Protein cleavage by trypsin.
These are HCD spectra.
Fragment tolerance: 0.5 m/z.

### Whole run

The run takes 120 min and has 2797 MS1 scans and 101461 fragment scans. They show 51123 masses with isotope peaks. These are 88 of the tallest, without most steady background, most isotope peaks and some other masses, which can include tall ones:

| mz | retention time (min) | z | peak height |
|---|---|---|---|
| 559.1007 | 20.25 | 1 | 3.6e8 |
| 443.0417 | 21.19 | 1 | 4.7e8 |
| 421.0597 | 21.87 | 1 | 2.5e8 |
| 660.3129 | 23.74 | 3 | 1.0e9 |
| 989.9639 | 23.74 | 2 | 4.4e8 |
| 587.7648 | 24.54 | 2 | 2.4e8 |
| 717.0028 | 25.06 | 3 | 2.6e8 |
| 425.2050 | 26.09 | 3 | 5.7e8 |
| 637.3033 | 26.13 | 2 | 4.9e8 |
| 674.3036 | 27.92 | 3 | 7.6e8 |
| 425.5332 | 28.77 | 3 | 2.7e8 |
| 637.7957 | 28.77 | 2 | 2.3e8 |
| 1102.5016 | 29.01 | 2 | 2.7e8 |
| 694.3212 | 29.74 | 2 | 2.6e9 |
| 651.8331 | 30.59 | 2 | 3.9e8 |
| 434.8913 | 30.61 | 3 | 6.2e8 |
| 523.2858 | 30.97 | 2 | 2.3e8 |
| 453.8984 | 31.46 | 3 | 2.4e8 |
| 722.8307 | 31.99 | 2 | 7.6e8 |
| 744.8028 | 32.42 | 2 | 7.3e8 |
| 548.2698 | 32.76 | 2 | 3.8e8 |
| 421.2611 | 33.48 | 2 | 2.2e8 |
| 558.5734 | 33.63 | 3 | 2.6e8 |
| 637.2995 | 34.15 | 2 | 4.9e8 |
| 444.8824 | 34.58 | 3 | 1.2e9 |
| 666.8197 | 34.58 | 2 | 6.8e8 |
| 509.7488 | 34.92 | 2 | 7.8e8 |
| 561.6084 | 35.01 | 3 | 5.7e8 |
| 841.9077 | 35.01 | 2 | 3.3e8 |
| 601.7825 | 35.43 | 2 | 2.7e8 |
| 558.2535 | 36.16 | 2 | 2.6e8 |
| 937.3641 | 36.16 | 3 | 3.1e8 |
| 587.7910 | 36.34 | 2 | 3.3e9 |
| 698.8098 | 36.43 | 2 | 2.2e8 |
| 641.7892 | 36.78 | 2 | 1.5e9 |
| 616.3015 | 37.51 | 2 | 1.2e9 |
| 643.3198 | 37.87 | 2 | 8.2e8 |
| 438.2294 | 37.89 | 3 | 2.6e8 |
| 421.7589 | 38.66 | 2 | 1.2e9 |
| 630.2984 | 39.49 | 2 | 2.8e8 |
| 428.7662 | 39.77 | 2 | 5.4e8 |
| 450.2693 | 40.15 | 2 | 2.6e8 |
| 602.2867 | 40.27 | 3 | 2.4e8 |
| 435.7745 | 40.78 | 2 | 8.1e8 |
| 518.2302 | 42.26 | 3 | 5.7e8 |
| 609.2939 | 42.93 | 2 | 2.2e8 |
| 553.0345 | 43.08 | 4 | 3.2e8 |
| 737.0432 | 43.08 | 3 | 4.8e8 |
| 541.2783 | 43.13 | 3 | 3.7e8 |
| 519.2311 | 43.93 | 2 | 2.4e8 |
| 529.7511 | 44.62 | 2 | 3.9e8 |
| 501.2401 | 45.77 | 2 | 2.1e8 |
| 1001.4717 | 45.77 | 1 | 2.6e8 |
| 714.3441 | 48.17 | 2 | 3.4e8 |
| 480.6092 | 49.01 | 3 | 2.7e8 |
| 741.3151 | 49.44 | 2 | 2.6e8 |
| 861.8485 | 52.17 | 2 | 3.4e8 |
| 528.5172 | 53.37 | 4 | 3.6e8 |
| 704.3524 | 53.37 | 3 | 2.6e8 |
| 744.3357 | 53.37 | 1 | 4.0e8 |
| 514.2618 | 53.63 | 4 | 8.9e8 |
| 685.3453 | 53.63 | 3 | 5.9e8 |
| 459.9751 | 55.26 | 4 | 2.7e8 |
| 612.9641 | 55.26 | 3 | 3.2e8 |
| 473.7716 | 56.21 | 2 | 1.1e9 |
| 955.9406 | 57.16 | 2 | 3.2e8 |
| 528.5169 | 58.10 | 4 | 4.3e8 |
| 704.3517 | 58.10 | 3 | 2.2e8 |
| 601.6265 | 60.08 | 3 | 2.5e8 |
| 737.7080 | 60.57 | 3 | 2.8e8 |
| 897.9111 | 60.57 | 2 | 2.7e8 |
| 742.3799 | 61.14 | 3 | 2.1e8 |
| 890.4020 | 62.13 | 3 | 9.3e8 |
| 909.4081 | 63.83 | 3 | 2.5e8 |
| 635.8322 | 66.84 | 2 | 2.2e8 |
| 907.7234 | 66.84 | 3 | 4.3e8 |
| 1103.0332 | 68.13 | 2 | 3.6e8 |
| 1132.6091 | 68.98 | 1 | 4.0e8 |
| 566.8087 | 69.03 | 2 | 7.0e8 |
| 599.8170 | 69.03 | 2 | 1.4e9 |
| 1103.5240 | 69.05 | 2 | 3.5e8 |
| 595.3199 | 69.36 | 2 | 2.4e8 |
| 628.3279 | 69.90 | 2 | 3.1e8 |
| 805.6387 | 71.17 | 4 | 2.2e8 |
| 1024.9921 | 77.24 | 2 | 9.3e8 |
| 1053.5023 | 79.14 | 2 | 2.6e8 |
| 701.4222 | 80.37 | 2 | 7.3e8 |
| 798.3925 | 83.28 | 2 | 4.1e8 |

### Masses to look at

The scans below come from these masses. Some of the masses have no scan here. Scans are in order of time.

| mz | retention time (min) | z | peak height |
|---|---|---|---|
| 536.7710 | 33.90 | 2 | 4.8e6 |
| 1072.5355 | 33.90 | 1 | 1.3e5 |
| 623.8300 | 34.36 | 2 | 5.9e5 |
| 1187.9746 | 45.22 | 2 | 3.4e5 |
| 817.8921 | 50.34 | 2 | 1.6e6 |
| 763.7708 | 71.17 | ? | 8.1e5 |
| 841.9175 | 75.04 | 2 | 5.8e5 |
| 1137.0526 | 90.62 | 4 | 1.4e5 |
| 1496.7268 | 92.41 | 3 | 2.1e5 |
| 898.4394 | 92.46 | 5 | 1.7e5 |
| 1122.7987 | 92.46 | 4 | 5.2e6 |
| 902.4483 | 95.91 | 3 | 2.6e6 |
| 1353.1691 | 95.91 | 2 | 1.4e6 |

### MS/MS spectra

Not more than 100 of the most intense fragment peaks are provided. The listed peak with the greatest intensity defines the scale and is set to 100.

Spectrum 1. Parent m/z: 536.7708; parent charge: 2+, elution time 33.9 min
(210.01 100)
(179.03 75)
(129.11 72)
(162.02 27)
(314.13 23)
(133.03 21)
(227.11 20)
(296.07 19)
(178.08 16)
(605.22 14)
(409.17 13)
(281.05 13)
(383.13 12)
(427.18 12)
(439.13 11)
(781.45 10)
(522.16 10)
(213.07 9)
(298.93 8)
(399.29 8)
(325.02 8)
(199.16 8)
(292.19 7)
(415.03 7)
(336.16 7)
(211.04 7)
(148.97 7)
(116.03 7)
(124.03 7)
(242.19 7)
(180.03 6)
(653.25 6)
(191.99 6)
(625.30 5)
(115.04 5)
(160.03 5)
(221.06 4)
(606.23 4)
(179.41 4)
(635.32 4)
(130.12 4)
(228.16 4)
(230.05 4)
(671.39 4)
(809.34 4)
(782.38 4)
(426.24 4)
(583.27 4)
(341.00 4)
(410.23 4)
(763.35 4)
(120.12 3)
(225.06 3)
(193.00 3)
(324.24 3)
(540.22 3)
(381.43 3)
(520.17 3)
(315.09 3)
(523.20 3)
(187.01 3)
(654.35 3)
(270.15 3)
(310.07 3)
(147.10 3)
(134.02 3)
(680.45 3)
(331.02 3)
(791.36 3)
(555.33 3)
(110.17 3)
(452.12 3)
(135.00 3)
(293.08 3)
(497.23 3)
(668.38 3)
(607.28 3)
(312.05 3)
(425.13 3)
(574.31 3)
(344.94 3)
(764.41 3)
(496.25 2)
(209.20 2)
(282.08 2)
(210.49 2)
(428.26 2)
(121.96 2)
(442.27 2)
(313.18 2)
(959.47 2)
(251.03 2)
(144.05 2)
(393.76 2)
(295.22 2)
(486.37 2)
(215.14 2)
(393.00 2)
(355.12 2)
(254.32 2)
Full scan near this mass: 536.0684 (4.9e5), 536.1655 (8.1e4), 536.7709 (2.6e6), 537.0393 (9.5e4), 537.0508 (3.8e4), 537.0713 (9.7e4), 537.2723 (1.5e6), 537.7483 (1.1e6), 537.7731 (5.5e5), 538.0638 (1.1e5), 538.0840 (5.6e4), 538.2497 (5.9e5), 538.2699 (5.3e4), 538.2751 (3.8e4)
Fragment assignments:
- y1 +C(cam), 179.03
- y2 +L, 292.19
- y5 +PDT, 605.22
- y8 +KPE, 959.47
- b2 +LK, 242.19
- b6, 680.45
- b7 +T, 781.45
- y1-NH3, 162.02
- y5 M+1, 606.23
- b7 M+1, 782.38
Call: LKPEPDTLC(cam)
Estimated probability: 0.65
Other candidates: nothing close

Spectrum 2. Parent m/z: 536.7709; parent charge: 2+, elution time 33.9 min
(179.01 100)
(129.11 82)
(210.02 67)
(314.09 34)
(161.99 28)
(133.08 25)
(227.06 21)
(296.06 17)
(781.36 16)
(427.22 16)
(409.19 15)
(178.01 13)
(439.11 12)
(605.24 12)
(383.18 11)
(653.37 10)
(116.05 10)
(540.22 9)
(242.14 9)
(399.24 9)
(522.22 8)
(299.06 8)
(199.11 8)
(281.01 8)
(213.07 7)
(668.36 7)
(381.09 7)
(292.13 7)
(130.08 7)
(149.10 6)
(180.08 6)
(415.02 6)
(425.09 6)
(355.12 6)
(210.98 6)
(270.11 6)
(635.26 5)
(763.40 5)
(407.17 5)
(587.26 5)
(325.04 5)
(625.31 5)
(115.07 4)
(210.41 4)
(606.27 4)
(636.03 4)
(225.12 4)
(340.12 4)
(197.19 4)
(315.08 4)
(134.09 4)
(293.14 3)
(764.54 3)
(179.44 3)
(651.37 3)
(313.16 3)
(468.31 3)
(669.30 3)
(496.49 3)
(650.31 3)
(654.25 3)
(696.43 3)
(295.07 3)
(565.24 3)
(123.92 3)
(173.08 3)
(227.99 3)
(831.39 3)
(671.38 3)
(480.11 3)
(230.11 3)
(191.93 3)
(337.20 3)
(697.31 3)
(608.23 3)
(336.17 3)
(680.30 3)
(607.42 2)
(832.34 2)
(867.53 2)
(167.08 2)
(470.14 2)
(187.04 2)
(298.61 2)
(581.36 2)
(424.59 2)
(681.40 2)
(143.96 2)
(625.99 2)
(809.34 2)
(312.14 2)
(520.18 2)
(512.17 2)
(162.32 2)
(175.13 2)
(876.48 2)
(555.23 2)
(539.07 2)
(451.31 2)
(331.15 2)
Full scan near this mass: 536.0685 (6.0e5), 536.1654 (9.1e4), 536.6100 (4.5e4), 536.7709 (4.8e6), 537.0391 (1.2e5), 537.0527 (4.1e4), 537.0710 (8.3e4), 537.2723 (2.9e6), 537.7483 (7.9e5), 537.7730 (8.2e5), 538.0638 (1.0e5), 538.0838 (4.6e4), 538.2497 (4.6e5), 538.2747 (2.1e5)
Fragment assignments:
- y1 +C(cam), 179.01
- y2 +L, 292.13
- y5 +PDT, 605.24
- y7 +PE, 831.39
- b2 +LK, 242.14
- b4 +PE, 468.31
- b5 +P, 565.24
- b6 +D, 680.30
- b7 +T, 781.36
- y5-H2O, 587.26
- b2-NH3, 225.12
- b4-NH3, 451.31
- b7-H2O, 763.40
- b8-H2O, 876.48
- y5 M+1, 606.27
Call: LKPEPDTLC(cam)
Estimated probability: 0.99
Other candidates: nothing close

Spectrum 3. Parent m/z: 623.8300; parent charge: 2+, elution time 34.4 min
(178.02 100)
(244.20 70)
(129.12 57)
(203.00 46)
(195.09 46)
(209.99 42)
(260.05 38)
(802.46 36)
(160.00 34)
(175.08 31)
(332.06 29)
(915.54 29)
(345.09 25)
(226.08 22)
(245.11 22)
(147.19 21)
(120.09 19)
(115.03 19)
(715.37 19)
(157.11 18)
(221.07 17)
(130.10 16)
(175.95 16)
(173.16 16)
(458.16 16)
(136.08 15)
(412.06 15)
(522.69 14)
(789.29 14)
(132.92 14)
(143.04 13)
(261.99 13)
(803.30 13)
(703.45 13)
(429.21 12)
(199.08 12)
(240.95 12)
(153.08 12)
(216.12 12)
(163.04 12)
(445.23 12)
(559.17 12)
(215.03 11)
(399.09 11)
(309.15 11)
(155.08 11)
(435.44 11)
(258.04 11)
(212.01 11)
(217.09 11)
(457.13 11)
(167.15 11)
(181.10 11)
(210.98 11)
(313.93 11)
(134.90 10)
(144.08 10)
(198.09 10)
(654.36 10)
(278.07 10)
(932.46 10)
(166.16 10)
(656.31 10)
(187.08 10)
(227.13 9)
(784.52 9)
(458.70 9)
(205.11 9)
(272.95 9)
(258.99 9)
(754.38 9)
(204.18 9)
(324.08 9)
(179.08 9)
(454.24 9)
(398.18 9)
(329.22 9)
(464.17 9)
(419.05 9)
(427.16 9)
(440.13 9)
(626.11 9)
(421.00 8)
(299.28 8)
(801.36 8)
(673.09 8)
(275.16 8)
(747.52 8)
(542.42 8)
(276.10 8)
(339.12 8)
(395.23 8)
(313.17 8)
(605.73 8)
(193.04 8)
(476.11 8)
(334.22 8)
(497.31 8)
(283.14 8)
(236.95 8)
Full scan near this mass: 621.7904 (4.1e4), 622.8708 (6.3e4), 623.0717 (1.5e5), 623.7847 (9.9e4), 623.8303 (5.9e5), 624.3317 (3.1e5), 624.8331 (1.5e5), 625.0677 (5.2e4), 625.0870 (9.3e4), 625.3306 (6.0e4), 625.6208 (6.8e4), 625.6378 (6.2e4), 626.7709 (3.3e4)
Fragment assignments:
- y1 +K, 147.19
- y2 +P, 244.20
- y3 +T, 345.09
- y4 +L, 458.16
- y6 +KE, 715.37
- y7 +S, 802.46
- y8 +L, 915.54
- b2 +SD, 203.00
- b3 +E, 332.06
- b4 +L, 445.23
- b7 +SKE, 789.29
- y1-H2O, 129.12
- y2-H2O, 226.08
- b4-H2O, 427.16
- a2, 175.08
- y7 M+1, 803.30
Call: SDELSKELTPK
Estimated probability: 0.99
Other candidates: nothing close

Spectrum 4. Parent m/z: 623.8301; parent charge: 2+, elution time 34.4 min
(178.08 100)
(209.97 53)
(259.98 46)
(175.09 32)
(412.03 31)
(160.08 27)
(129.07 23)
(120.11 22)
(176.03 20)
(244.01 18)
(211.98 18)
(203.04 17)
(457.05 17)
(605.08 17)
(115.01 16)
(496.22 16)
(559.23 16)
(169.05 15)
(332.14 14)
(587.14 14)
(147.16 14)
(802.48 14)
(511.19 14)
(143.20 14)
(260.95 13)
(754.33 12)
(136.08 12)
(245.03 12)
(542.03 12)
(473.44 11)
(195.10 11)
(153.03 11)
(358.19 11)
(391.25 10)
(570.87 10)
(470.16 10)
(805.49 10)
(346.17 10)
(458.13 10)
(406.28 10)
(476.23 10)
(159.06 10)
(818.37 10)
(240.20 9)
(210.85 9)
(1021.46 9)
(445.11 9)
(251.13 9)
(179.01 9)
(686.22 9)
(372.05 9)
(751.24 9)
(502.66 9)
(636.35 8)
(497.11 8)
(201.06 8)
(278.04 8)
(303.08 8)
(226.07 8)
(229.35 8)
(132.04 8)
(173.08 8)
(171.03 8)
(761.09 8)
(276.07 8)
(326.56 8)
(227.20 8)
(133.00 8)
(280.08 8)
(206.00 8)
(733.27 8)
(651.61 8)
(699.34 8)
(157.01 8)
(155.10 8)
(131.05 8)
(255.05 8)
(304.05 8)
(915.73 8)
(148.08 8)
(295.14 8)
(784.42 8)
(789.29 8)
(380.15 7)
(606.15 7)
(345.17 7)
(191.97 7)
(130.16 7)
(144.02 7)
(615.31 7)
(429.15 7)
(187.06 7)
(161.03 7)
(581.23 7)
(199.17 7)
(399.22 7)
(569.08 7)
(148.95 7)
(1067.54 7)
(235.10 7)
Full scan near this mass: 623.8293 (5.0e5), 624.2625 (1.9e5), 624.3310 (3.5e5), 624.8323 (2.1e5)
Same precursor as scan 3 and at about the same time. Shared peaks include that scan's b2, b3, b4, b7, y1, y2, y3 and y7.
Fragment assignments:
- y1 +K, 147.16
- y2 +P, 244.01
- y3 +T, 345.17
- y6(2+) +KEL, 358.19
- y7 +S, 802.48
- b2 +SD, 203.04
- b3 +E, 332.14
- b4 +L, 445.11
- b7 +SKE, 789.29
- y1-H2O, 129.07
- y7-H2O, 784.42
- a2, 175.09
Call: SDELSKELTPK
Estimated probability: 0.99
Other candidates: nothing close

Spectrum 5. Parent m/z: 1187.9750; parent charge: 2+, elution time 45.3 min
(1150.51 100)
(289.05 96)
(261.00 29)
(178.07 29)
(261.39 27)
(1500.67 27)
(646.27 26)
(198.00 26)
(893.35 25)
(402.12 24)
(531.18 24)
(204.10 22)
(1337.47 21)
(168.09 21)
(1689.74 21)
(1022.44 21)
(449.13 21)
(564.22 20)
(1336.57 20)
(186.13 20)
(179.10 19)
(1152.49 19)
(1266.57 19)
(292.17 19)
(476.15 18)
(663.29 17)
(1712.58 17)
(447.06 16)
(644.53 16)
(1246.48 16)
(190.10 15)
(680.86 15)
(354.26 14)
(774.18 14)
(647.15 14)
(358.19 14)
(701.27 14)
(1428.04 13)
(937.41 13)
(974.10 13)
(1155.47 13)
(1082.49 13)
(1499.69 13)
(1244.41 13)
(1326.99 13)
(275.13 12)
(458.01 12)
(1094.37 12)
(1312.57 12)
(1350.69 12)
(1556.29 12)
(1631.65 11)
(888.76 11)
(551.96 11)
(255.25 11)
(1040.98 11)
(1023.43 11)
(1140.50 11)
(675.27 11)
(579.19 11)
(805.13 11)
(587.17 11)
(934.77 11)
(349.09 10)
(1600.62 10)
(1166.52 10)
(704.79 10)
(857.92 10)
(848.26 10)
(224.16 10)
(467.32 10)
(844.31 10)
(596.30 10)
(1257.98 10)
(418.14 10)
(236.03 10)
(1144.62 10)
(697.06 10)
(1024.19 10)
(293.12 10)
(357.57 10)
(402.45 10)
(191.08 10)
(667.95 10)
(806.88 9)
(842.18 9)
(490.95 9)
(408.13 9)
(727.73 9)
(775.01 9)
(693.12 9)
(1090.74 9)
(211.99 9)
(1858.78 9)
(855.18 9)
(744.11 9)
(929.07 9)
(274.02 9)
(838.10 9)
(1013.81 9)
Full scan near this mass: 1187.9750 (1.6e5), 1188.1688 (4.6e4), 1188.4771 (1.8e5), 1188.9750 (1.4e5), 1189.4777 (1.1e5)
Fragment assignments:
- y3 +C(cam)NR, 449.13
- y4 +D, 564.22
- y5 +V, 663.29
- y7 +TE, 893.35
- y8 +E, 1022.44
- y10 +GA, 1150.51
- y12 +AD, 1336.57
- y13 +Y, 1499.69
- y14 +T, 1600.62
- b3 +(cam)-C(cam)AL, 402.12
- b4 +E, 531.18
- b5 +D, 646.27
- b15, 1712.58
- a1, 190.10
- a2, 261.00
- a7, 848.26
- a9, 1082.49
- b2 or y2, 289.05
- b5 M+1, 647.15
- y8 M+1, 1023.43
- y12 M+1, 1337.47
Call: (cam)-C(cam)ALEDETYADGAETEVDC(cam)NR
Estimated probability: 0.70
Other candidates: nothing close

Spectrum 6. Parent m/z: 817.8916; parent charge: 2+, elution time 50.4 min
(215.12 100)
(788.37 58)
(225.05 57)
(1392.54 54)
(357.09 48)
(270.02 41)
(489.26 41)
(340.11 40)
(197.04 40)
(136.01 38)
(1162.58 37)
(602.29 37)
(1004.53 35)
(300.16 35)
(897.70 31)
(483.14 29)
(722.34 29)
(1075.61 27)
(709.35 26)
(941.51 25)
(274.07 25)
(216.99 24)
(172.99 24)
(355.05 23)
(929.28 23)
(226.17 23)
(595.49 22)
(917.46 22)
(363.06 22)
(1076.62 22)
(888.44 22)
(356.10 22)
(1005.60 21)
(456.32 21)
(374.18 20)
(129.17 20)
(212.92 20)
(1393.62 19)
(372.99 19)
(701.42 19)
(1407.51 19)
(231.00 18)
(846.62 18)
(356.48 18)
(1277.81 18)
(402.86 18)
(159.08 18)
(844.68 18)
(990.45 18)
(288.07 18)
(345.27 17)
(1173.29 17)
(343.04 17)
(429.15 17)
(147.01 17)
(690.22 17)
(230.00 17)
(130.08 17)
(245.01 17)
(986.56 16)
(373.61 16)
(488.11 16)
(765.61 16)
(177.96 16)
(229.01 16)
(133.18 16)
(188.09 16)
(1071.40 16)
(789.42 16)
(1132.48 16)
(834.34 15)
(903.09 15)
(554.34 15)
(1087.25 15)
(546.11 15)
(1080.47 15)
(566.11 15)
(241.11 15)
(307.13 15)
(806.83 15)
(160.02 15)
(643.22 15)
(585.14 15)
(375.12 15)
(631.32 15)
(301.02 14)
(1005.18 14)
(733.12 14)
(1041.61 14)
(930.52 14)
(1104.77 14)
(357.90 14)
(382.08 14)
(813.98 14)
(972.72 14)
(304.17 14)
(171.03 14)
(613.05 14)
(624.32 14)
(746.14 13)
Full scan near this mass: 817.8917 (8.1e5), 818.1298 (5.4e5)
Fragment assignments:
- y1 +K, 147.01
- y3 +QV, 374.18
- y4 +D, 489.26
- y5 +L, 602.29
- y6 +V, 701.42
- y7 +S, 788.37
- y8 +E, 917.46
- y9 +S, 1004.53
- y10 +A, 1075.61
- y11 +S, 1162.58
- y13 +DD, 1392.54
- b6, 631.32
- b2-H2O, 225.05
- b3-H2O, 340.11
- a2, 215.12
- y7 M+1, 789.42
- y10 M+1, 1076.62
- y13 M+1, 1393.62
Call: EIDDSASESVLDQVK
Estimated probability: 0.99
Other candidates: nothing close

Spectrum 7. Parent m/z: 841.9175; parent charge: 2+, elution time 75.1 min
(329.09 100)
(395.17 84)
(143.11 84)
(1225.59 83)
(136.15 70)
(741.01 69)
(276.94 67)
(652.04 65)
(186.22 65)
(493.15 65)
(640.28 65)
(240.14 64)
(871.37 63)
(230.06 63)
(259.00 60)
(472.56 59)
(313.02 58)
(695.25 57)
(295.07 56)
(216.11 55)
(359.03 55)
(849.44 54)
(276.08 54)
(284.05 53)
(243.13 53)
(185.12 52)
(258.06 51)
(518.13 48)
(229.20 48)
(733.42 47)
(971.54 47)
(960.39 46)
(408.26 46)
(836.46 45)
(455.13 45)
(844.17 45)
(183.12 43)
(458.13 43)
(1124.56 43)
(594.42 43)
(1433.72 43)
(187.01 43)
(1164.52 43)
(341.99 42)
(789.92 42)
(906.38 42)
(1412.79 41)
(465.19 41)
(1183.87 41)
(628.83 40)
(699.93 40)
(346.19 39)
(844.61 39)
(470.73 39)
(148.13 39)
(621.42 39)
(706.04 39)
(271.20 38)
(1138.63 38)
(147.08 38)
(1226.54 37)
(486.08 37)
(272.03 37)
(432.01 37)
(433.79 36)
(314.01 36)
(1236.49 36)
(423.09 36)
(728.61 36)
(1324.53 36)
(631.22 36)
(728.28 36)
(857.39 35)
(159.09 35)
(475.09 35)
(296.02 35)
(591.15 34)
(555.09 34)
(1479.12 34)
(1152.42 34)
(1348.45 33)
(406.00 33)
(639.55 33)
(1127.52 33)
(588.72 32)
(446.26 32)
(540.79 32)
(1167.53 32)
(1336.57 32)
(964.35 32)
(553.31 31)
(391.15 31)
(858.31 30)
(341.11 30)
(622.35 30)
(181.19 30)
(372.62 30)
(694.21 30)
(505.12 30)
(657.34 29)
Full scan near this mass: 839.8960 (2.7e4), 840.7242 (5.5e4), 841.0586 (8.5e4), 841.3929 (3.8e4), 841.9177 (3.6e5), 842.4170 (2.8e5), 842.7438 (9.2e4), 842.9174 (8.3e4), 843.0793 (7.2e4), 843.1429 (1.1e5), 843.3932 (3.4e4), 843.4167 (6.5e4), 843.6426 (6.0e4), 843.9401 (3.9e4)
Fragment assignments:
- y1 +K, 147.08
- y6, 733.42
- y9 +FEE, 1138.63
- y10 +S, 1225.59
- b3 +GDG, 230.06
- b4 +E, 359.03
- b5 +V, 458.13
- b4-H2O or y3-H2O, 341.11
- b12 or y11, 1324.53
- y10 M+1, 1226.54
Call: GDGEVSFEEFQVLVK
Estimated probability: 0.75
Other candidates: nothing close

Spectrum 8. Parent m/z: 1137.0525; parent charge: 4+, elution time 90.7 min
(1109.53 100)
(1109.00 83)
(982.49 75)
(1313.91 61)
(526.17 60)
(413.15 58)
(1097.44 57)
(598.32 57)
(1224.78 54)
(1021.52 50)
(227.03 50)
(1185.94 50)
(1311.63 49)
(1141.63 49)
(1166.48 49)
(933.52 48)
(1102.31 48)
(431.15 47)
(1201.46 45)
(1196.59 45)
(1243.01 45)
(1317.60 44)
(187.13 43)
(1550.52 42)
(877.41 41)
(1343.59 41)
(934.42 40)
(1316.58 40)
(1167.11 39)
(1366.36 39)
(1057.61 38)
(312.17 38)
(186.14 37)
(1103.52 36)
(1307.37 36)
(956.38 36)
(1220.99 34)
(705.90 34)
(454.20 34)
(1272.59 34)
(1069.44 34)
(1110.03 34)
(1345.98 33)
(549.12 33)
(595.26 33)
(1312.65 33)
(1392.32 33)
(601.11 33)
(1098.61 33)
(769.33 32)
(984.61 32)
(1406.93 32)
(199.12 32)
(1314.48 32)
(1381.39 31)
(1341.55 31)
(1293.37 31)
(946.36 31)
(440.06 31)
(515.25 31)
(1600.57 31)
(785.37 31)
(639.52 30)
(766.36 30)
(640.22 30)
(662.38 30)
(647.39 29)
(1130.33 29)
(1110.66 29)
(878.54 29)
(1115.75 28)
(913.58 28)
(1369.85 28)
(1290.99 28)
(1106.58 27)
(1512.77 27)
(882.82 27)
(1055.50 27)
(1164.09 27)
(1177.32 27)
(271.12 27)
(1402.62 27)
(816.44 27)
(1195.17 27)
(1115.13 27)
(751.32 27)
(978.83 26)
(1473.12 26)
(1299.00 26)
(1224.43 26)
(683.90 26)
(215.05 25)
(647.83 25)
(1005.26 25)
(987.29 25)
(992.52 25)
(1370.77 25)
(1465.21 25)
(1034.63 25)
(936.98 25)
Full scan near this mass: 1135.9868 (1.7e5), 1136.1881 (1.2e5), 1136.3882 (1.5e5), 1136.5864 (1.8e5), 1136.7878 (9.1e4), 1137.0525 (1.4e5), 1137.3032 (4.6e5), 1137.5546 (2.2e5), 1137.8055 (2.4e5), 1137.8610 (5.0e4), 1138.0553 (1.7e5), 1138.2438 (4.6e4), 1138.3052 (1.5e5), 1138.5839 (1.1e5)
Fragment assignments:
- y4(2+), 271.12
- y5 +V, 640.22
- y6 +E, 769.33
- y8 +NV, 982.49
- y9 +D, 1097.44
- y10 +V, 1196.59
- y11 +F, 1343.59
- y20(2+), 1224.43
- y22(2+) +GQ, 1316.58
- y23(2+) +V, 1366.36
- y25(2+) +VD, 1473.12
- b4, 431.15
- b8, 816.44
- b9 +P, 913.58
- b11 +EV, 1141.63
- b13 +TC(cam), 1402.62
- b27(2+), 1465.21
- y12-NH3, 1512.77
- b3-H2O, 312.17
- b4-H2O, 413.15
- y6-H2O or b14(2+), 751.32
- y9 M+1, 1098.61
Call: DTLTISGKPEVTC(cam)VVVDVGQDDPEVQFSWFVDNVEVH(cam)TAR
Estimated probability: 0.70
Other candidates: nothing close

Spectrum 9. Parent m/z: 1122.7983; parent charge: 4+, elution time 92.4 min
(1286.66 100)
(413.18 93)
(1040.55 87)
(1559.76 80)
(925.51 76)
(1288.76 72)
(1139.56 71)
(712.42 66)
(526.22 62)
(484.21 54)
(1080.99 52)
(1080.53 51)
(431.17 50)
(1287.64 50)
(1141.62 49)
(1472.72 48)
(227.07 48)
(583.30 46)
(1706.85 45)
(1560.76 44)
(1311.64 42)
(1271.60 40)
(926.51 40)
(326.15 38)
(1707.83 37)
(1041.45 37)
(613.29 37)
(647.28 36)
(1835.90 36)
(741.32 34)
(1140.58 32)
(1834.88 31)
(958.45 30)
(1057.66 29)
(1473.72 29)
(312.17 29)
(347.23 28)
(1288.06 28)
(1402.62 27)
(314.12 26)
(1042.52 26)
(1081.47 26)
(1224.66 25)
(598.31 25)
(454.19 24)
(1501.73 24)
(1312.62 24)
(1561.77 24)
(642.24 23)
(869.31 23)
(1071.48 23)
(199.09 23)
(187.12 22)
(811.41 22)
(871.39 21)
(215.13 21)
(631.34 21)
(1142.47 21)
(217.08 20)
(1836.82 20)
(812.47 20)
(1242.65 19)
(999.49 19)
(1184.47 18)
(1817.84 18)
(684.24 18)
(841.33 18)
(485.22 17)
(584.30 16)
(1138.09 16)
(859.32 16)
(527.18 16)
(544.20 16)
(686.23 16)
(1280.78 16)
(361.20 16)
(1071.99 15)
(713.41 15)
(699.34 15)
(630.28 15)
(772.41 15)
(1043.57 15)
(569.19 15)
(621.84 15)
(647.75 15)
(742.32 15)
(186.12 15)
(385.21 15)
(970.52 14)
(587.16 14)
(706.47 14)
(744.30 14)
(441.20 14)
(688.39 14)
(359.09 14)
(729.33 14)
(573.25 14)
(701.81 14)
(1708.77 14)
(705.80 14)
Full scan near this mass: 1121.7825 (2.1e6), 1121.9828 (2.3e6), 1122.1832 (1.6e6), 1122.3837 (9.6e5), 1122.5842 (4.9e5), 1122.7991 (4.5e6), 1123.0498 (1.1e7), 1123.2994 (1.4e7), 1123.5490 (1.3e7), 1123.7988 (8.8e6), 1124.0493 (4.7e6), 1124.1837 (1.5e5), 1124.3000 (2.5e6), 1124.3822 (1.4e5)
Fragment assignments:
- y3 +TAR, 347.23
- y4 +H, 484.21
- y5 +V, 583.30
- y6 +E, 712.42
- y7 +V, 811.41
- y8 +N, 925.51
- y9 +D, 1040.55
- y10 +V, 1139.56
- y11 +F, 1286.66
- y12 +W, 1472.72
- y13 +S, 1559.76
- y14 +F, 1706.85
- y15 +Q, 1834.88
- y18(2+) +PEV, 1080.53
- y19(2+) +D, 1138.09
- y22(2+) +GQD, 1288.06
- y22(3+), 859.32
- b2 +DT, 217.08
- b4 +LT, 431.17
- b5 +I, 544.20
- b6 +S, 631.34
- b7 +G, 688.39
- b11, 1141.62
- b12 +T, 1242.65
- b12(2+), 621.84
- b13 +C(cam), 1402.62
- b13(2+), 701.81
- b14 +V, 1501.73
- y15-NH3, 1817.84
- b2-H2O, 199.09
- b3-H2O, 312.17
- b4-H2O, 413.18
- b6-H2O, 613.29
- b12-H2O, 1224.66
- y4 M+1, 485.22
- y5 M+1, 584.30
- y6 M+1, 713.41
- y8 M+1, 926.51
- y9 M+1, 1041.45
- y10 M+1, 1140.58
- b11 M+1, 1142.47
- y11 M+1, 1287.64
- y12 M+1, 1473.72
- y13 M+1, 1560.76
- y14 M+1, 1707.83
- y15 M+1, 1835.90
Call: DTLTISGKPEVTC(cam)VVVDVGQDDPEVQFSWFVDNVEVHTAR
Estimated probability: 0.99
Other candidates: nothing close

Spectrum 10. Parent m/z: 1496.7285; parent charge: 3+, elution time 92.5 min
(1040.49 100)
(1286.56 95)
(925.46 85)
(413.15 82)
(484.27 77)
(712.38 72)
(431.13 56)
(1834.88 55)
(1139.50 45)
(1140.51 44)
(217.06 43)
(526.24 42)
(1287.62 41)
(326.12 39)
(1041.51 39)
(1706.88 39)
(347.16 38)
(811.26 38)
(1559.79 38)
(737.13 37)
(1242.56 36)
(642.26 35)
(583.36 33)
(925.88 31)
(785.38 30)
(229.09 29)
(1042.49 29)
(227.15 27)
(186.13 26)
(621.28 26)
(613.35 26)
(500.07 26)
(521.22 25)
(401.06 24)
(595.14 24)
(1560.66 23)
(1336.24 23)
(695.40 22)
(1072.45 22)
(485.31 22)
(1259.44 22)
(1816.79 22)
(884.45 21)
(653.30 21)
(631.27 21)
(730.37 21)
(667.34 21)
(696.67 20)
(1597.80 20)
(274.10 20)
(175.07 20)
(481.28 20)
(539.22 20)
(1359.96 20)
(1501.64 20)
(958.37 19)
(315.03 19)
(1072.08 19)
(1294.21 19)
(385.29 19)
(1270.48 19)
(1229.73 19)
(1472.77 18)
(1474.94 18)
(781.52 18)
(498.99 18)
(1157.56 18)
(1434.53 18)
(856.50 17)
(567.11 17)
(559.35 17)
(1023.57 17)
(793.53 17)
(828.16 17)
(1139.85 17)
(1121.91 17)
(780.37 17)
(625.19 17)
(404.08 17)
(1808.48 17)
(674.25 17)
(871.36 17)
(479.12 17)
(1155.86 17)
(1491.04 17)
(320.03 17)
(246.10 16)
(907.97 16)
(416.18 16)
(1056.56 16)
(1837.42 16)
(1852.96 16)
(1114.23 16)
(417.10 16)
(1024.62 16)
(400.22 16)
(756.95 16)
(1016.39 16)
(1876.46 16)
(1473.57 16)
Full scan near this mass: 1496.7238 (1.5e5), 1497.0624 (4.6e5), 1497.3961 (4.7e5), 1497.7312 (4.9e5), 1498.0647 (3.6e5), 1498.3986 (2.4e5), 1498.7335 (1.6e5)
Same neutral mass as scan 9, at another charge and at about the same time. The peaks in common include scan 9's y8, y9, y10, y11, y12, y13, y14 and y15.
Fragment assignments:
- y1 +R, 175.07
- y2 +A, 246.10
- y3 +T, 347.16
- y4 +H, 484.27
- y5 +V, 583.36
- y6 +E, 712.38
- y7 +V, 811.26
- y8 +N, 925.46
- y9 +D, 1040.49
- y10 +V, 1139.50
- y11 +F, 1286.56
- y12 +W, 1472.77
- y12(2+), 737.13
- y13 +S, 1559.79
- y13(2+), 780.37
- y14 +F, 1706.88
- y15 +Q, 1834.88
- y21(2+), 1259.44
- b2 +DT, 217.06
- b4 +LT, 431.13
- b6 +IS, 631.27
- b12, 1242.56
- b14 +C(cam)V, 1501.64
- b17(2+) +VVD, 907.97
- y2-NH3, 229.09
- b4-H2O, 413.15
- b5-H2O, 526.24
- precursor-H2O(3+), 1491.04
- y4 M+1, 485.31
- y9 M+1, 1041.51
- y11 M+1, 1287.62
- y13 M+1, 1560.66
Call: DTLTISGKPEVTC(cam)VVVDVGQDDPEVQFSWFVDNVEVHTAR
Estimated probability: 0.99
Other candidates: nothing close

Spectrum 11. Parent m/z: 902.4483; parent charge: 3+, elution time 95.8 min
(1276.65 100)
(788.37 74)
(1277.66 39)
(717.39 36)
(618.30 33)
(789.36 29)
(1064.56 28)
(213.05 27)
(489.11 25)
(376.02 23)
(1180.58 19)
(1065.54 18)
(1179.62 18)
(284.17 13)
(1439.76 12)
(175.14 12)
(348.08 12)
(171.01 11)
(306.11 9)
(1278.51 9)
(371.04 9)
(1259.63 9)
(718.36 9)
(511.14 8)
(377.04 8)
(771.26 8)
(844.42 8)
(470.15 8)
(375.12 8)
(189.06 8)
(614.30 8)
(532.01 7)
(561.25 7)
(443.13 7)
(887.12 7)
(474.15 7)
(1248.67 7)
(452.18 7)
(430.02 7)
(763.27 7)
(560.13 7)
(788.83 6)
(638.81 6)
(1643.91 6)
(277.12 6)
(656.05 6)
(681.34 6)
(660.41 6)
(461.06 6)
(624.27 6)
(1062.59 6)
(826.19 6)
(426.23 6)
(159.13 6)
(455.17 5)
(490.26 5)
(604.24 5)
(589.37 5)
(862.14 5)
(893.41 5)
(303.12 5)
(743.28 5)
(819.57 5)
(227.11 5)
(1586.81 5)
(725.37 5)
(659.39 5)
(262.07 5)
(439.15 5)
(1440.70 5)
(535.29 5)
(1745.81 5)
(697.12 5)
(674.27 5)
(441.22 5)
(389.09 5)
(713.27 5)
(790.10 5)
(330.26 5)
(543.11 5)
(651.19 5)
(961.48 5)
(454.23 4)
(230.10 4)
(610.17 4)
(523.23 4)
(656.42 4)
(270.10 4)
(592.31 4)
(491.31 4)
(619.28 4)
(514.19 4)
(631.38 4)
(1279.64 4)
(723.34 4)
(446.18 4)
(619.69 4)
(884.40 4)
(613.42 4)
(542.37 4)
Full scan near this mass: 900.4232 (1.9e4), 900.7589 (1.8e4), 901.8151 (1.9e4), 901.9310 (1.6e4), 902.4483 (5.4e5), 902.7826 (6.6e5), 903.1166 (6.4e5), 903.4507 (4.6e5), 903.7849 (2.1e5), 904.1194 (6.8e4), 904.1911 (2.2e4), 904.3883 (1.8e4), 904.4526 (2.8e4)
Fragment assignments:
- y1 +R, 175.14
- y2 +Q, 303.12
- y3 +W, 489.11
- y4 +E, 618.30
- y5 +V, 717.39
- y6 +A, 788.37
- y8 +YI, 1064.56
- y9 +D, 1179.62
- y10 +P, 1276.65
- y10(2+), 638.81
- y11 +Y, 1439.76
- y12 +F, 1586.81
- y13 +G, 1643.91
- b2 +ST, 189.06
- b6, 589.37
- b7(2+) +C(cam), 375.12
- b9 +LV, 961.48
- b10 +T, 1062.59
- b2-H2O, 171.01
- b3-H2O, 284.17
- b8-H2O, 844.42
- b12-H2O, 1248.67
- imm W, 159.13
- y3 M+1, 490.26
- y4 M+1, 619.28
- y5 M+1, 718.36
- y8 M+1, 1065.54
- y10 M+1, 1277.66
- y11 M+1, 1440.70
Call: STLSVTC(cam)LVTGFYPDYIAVEWQR
Estimated probability: 0.99
Other candidates: nothing close

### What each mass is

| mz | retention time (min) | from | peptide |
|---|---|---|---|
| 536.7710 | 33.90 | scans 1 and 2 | LKPEPDTLC(cam) |
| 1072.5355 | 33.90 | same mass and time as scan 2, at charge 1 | LKPEPDTLC(cam) |
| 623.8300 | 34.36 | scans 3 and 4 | SDELSKELTPK |
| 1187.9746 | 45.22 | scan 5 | (cam)-C(cam)ALEDETYADGAETEVDC(cam)NR (uncertain) |
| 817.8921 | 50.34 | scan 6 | EIDDSASESVLDQVK |
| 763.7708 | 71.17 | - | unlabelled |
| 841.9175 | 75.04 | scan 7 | GDGEVSFEEFQVLVK (uncertain) |
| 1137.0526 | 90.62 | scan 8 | DTLTISGKPEVTC(cam)VVVDVGQDDPEVQFSWFVDNVEVH(cam)TAR (uncertain) |
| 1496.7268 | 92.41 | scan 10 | DTLTISGKPEVTC(cam)VVVDVGQDDPEVQFSWFVDNVEVHTAR |
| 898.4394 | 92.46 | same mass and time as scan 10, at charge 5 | DTLTISGKPEVTC(cam)VVVDVGQDDPEVQFSWFVDNVEVHTAR |
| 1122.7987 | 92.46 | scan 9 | DTLTISGKPEVTC(cam)VVVDVGQDDPEVQFSWFVDNVEVHTAR |
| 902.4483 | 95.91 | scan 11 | STLSVTC(cam)LVTGFYPDYIAVEWQR |
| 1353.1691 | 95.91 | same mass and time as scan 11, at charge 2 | STLSVTC(cam)LVTGFYPDYIAVEWQR |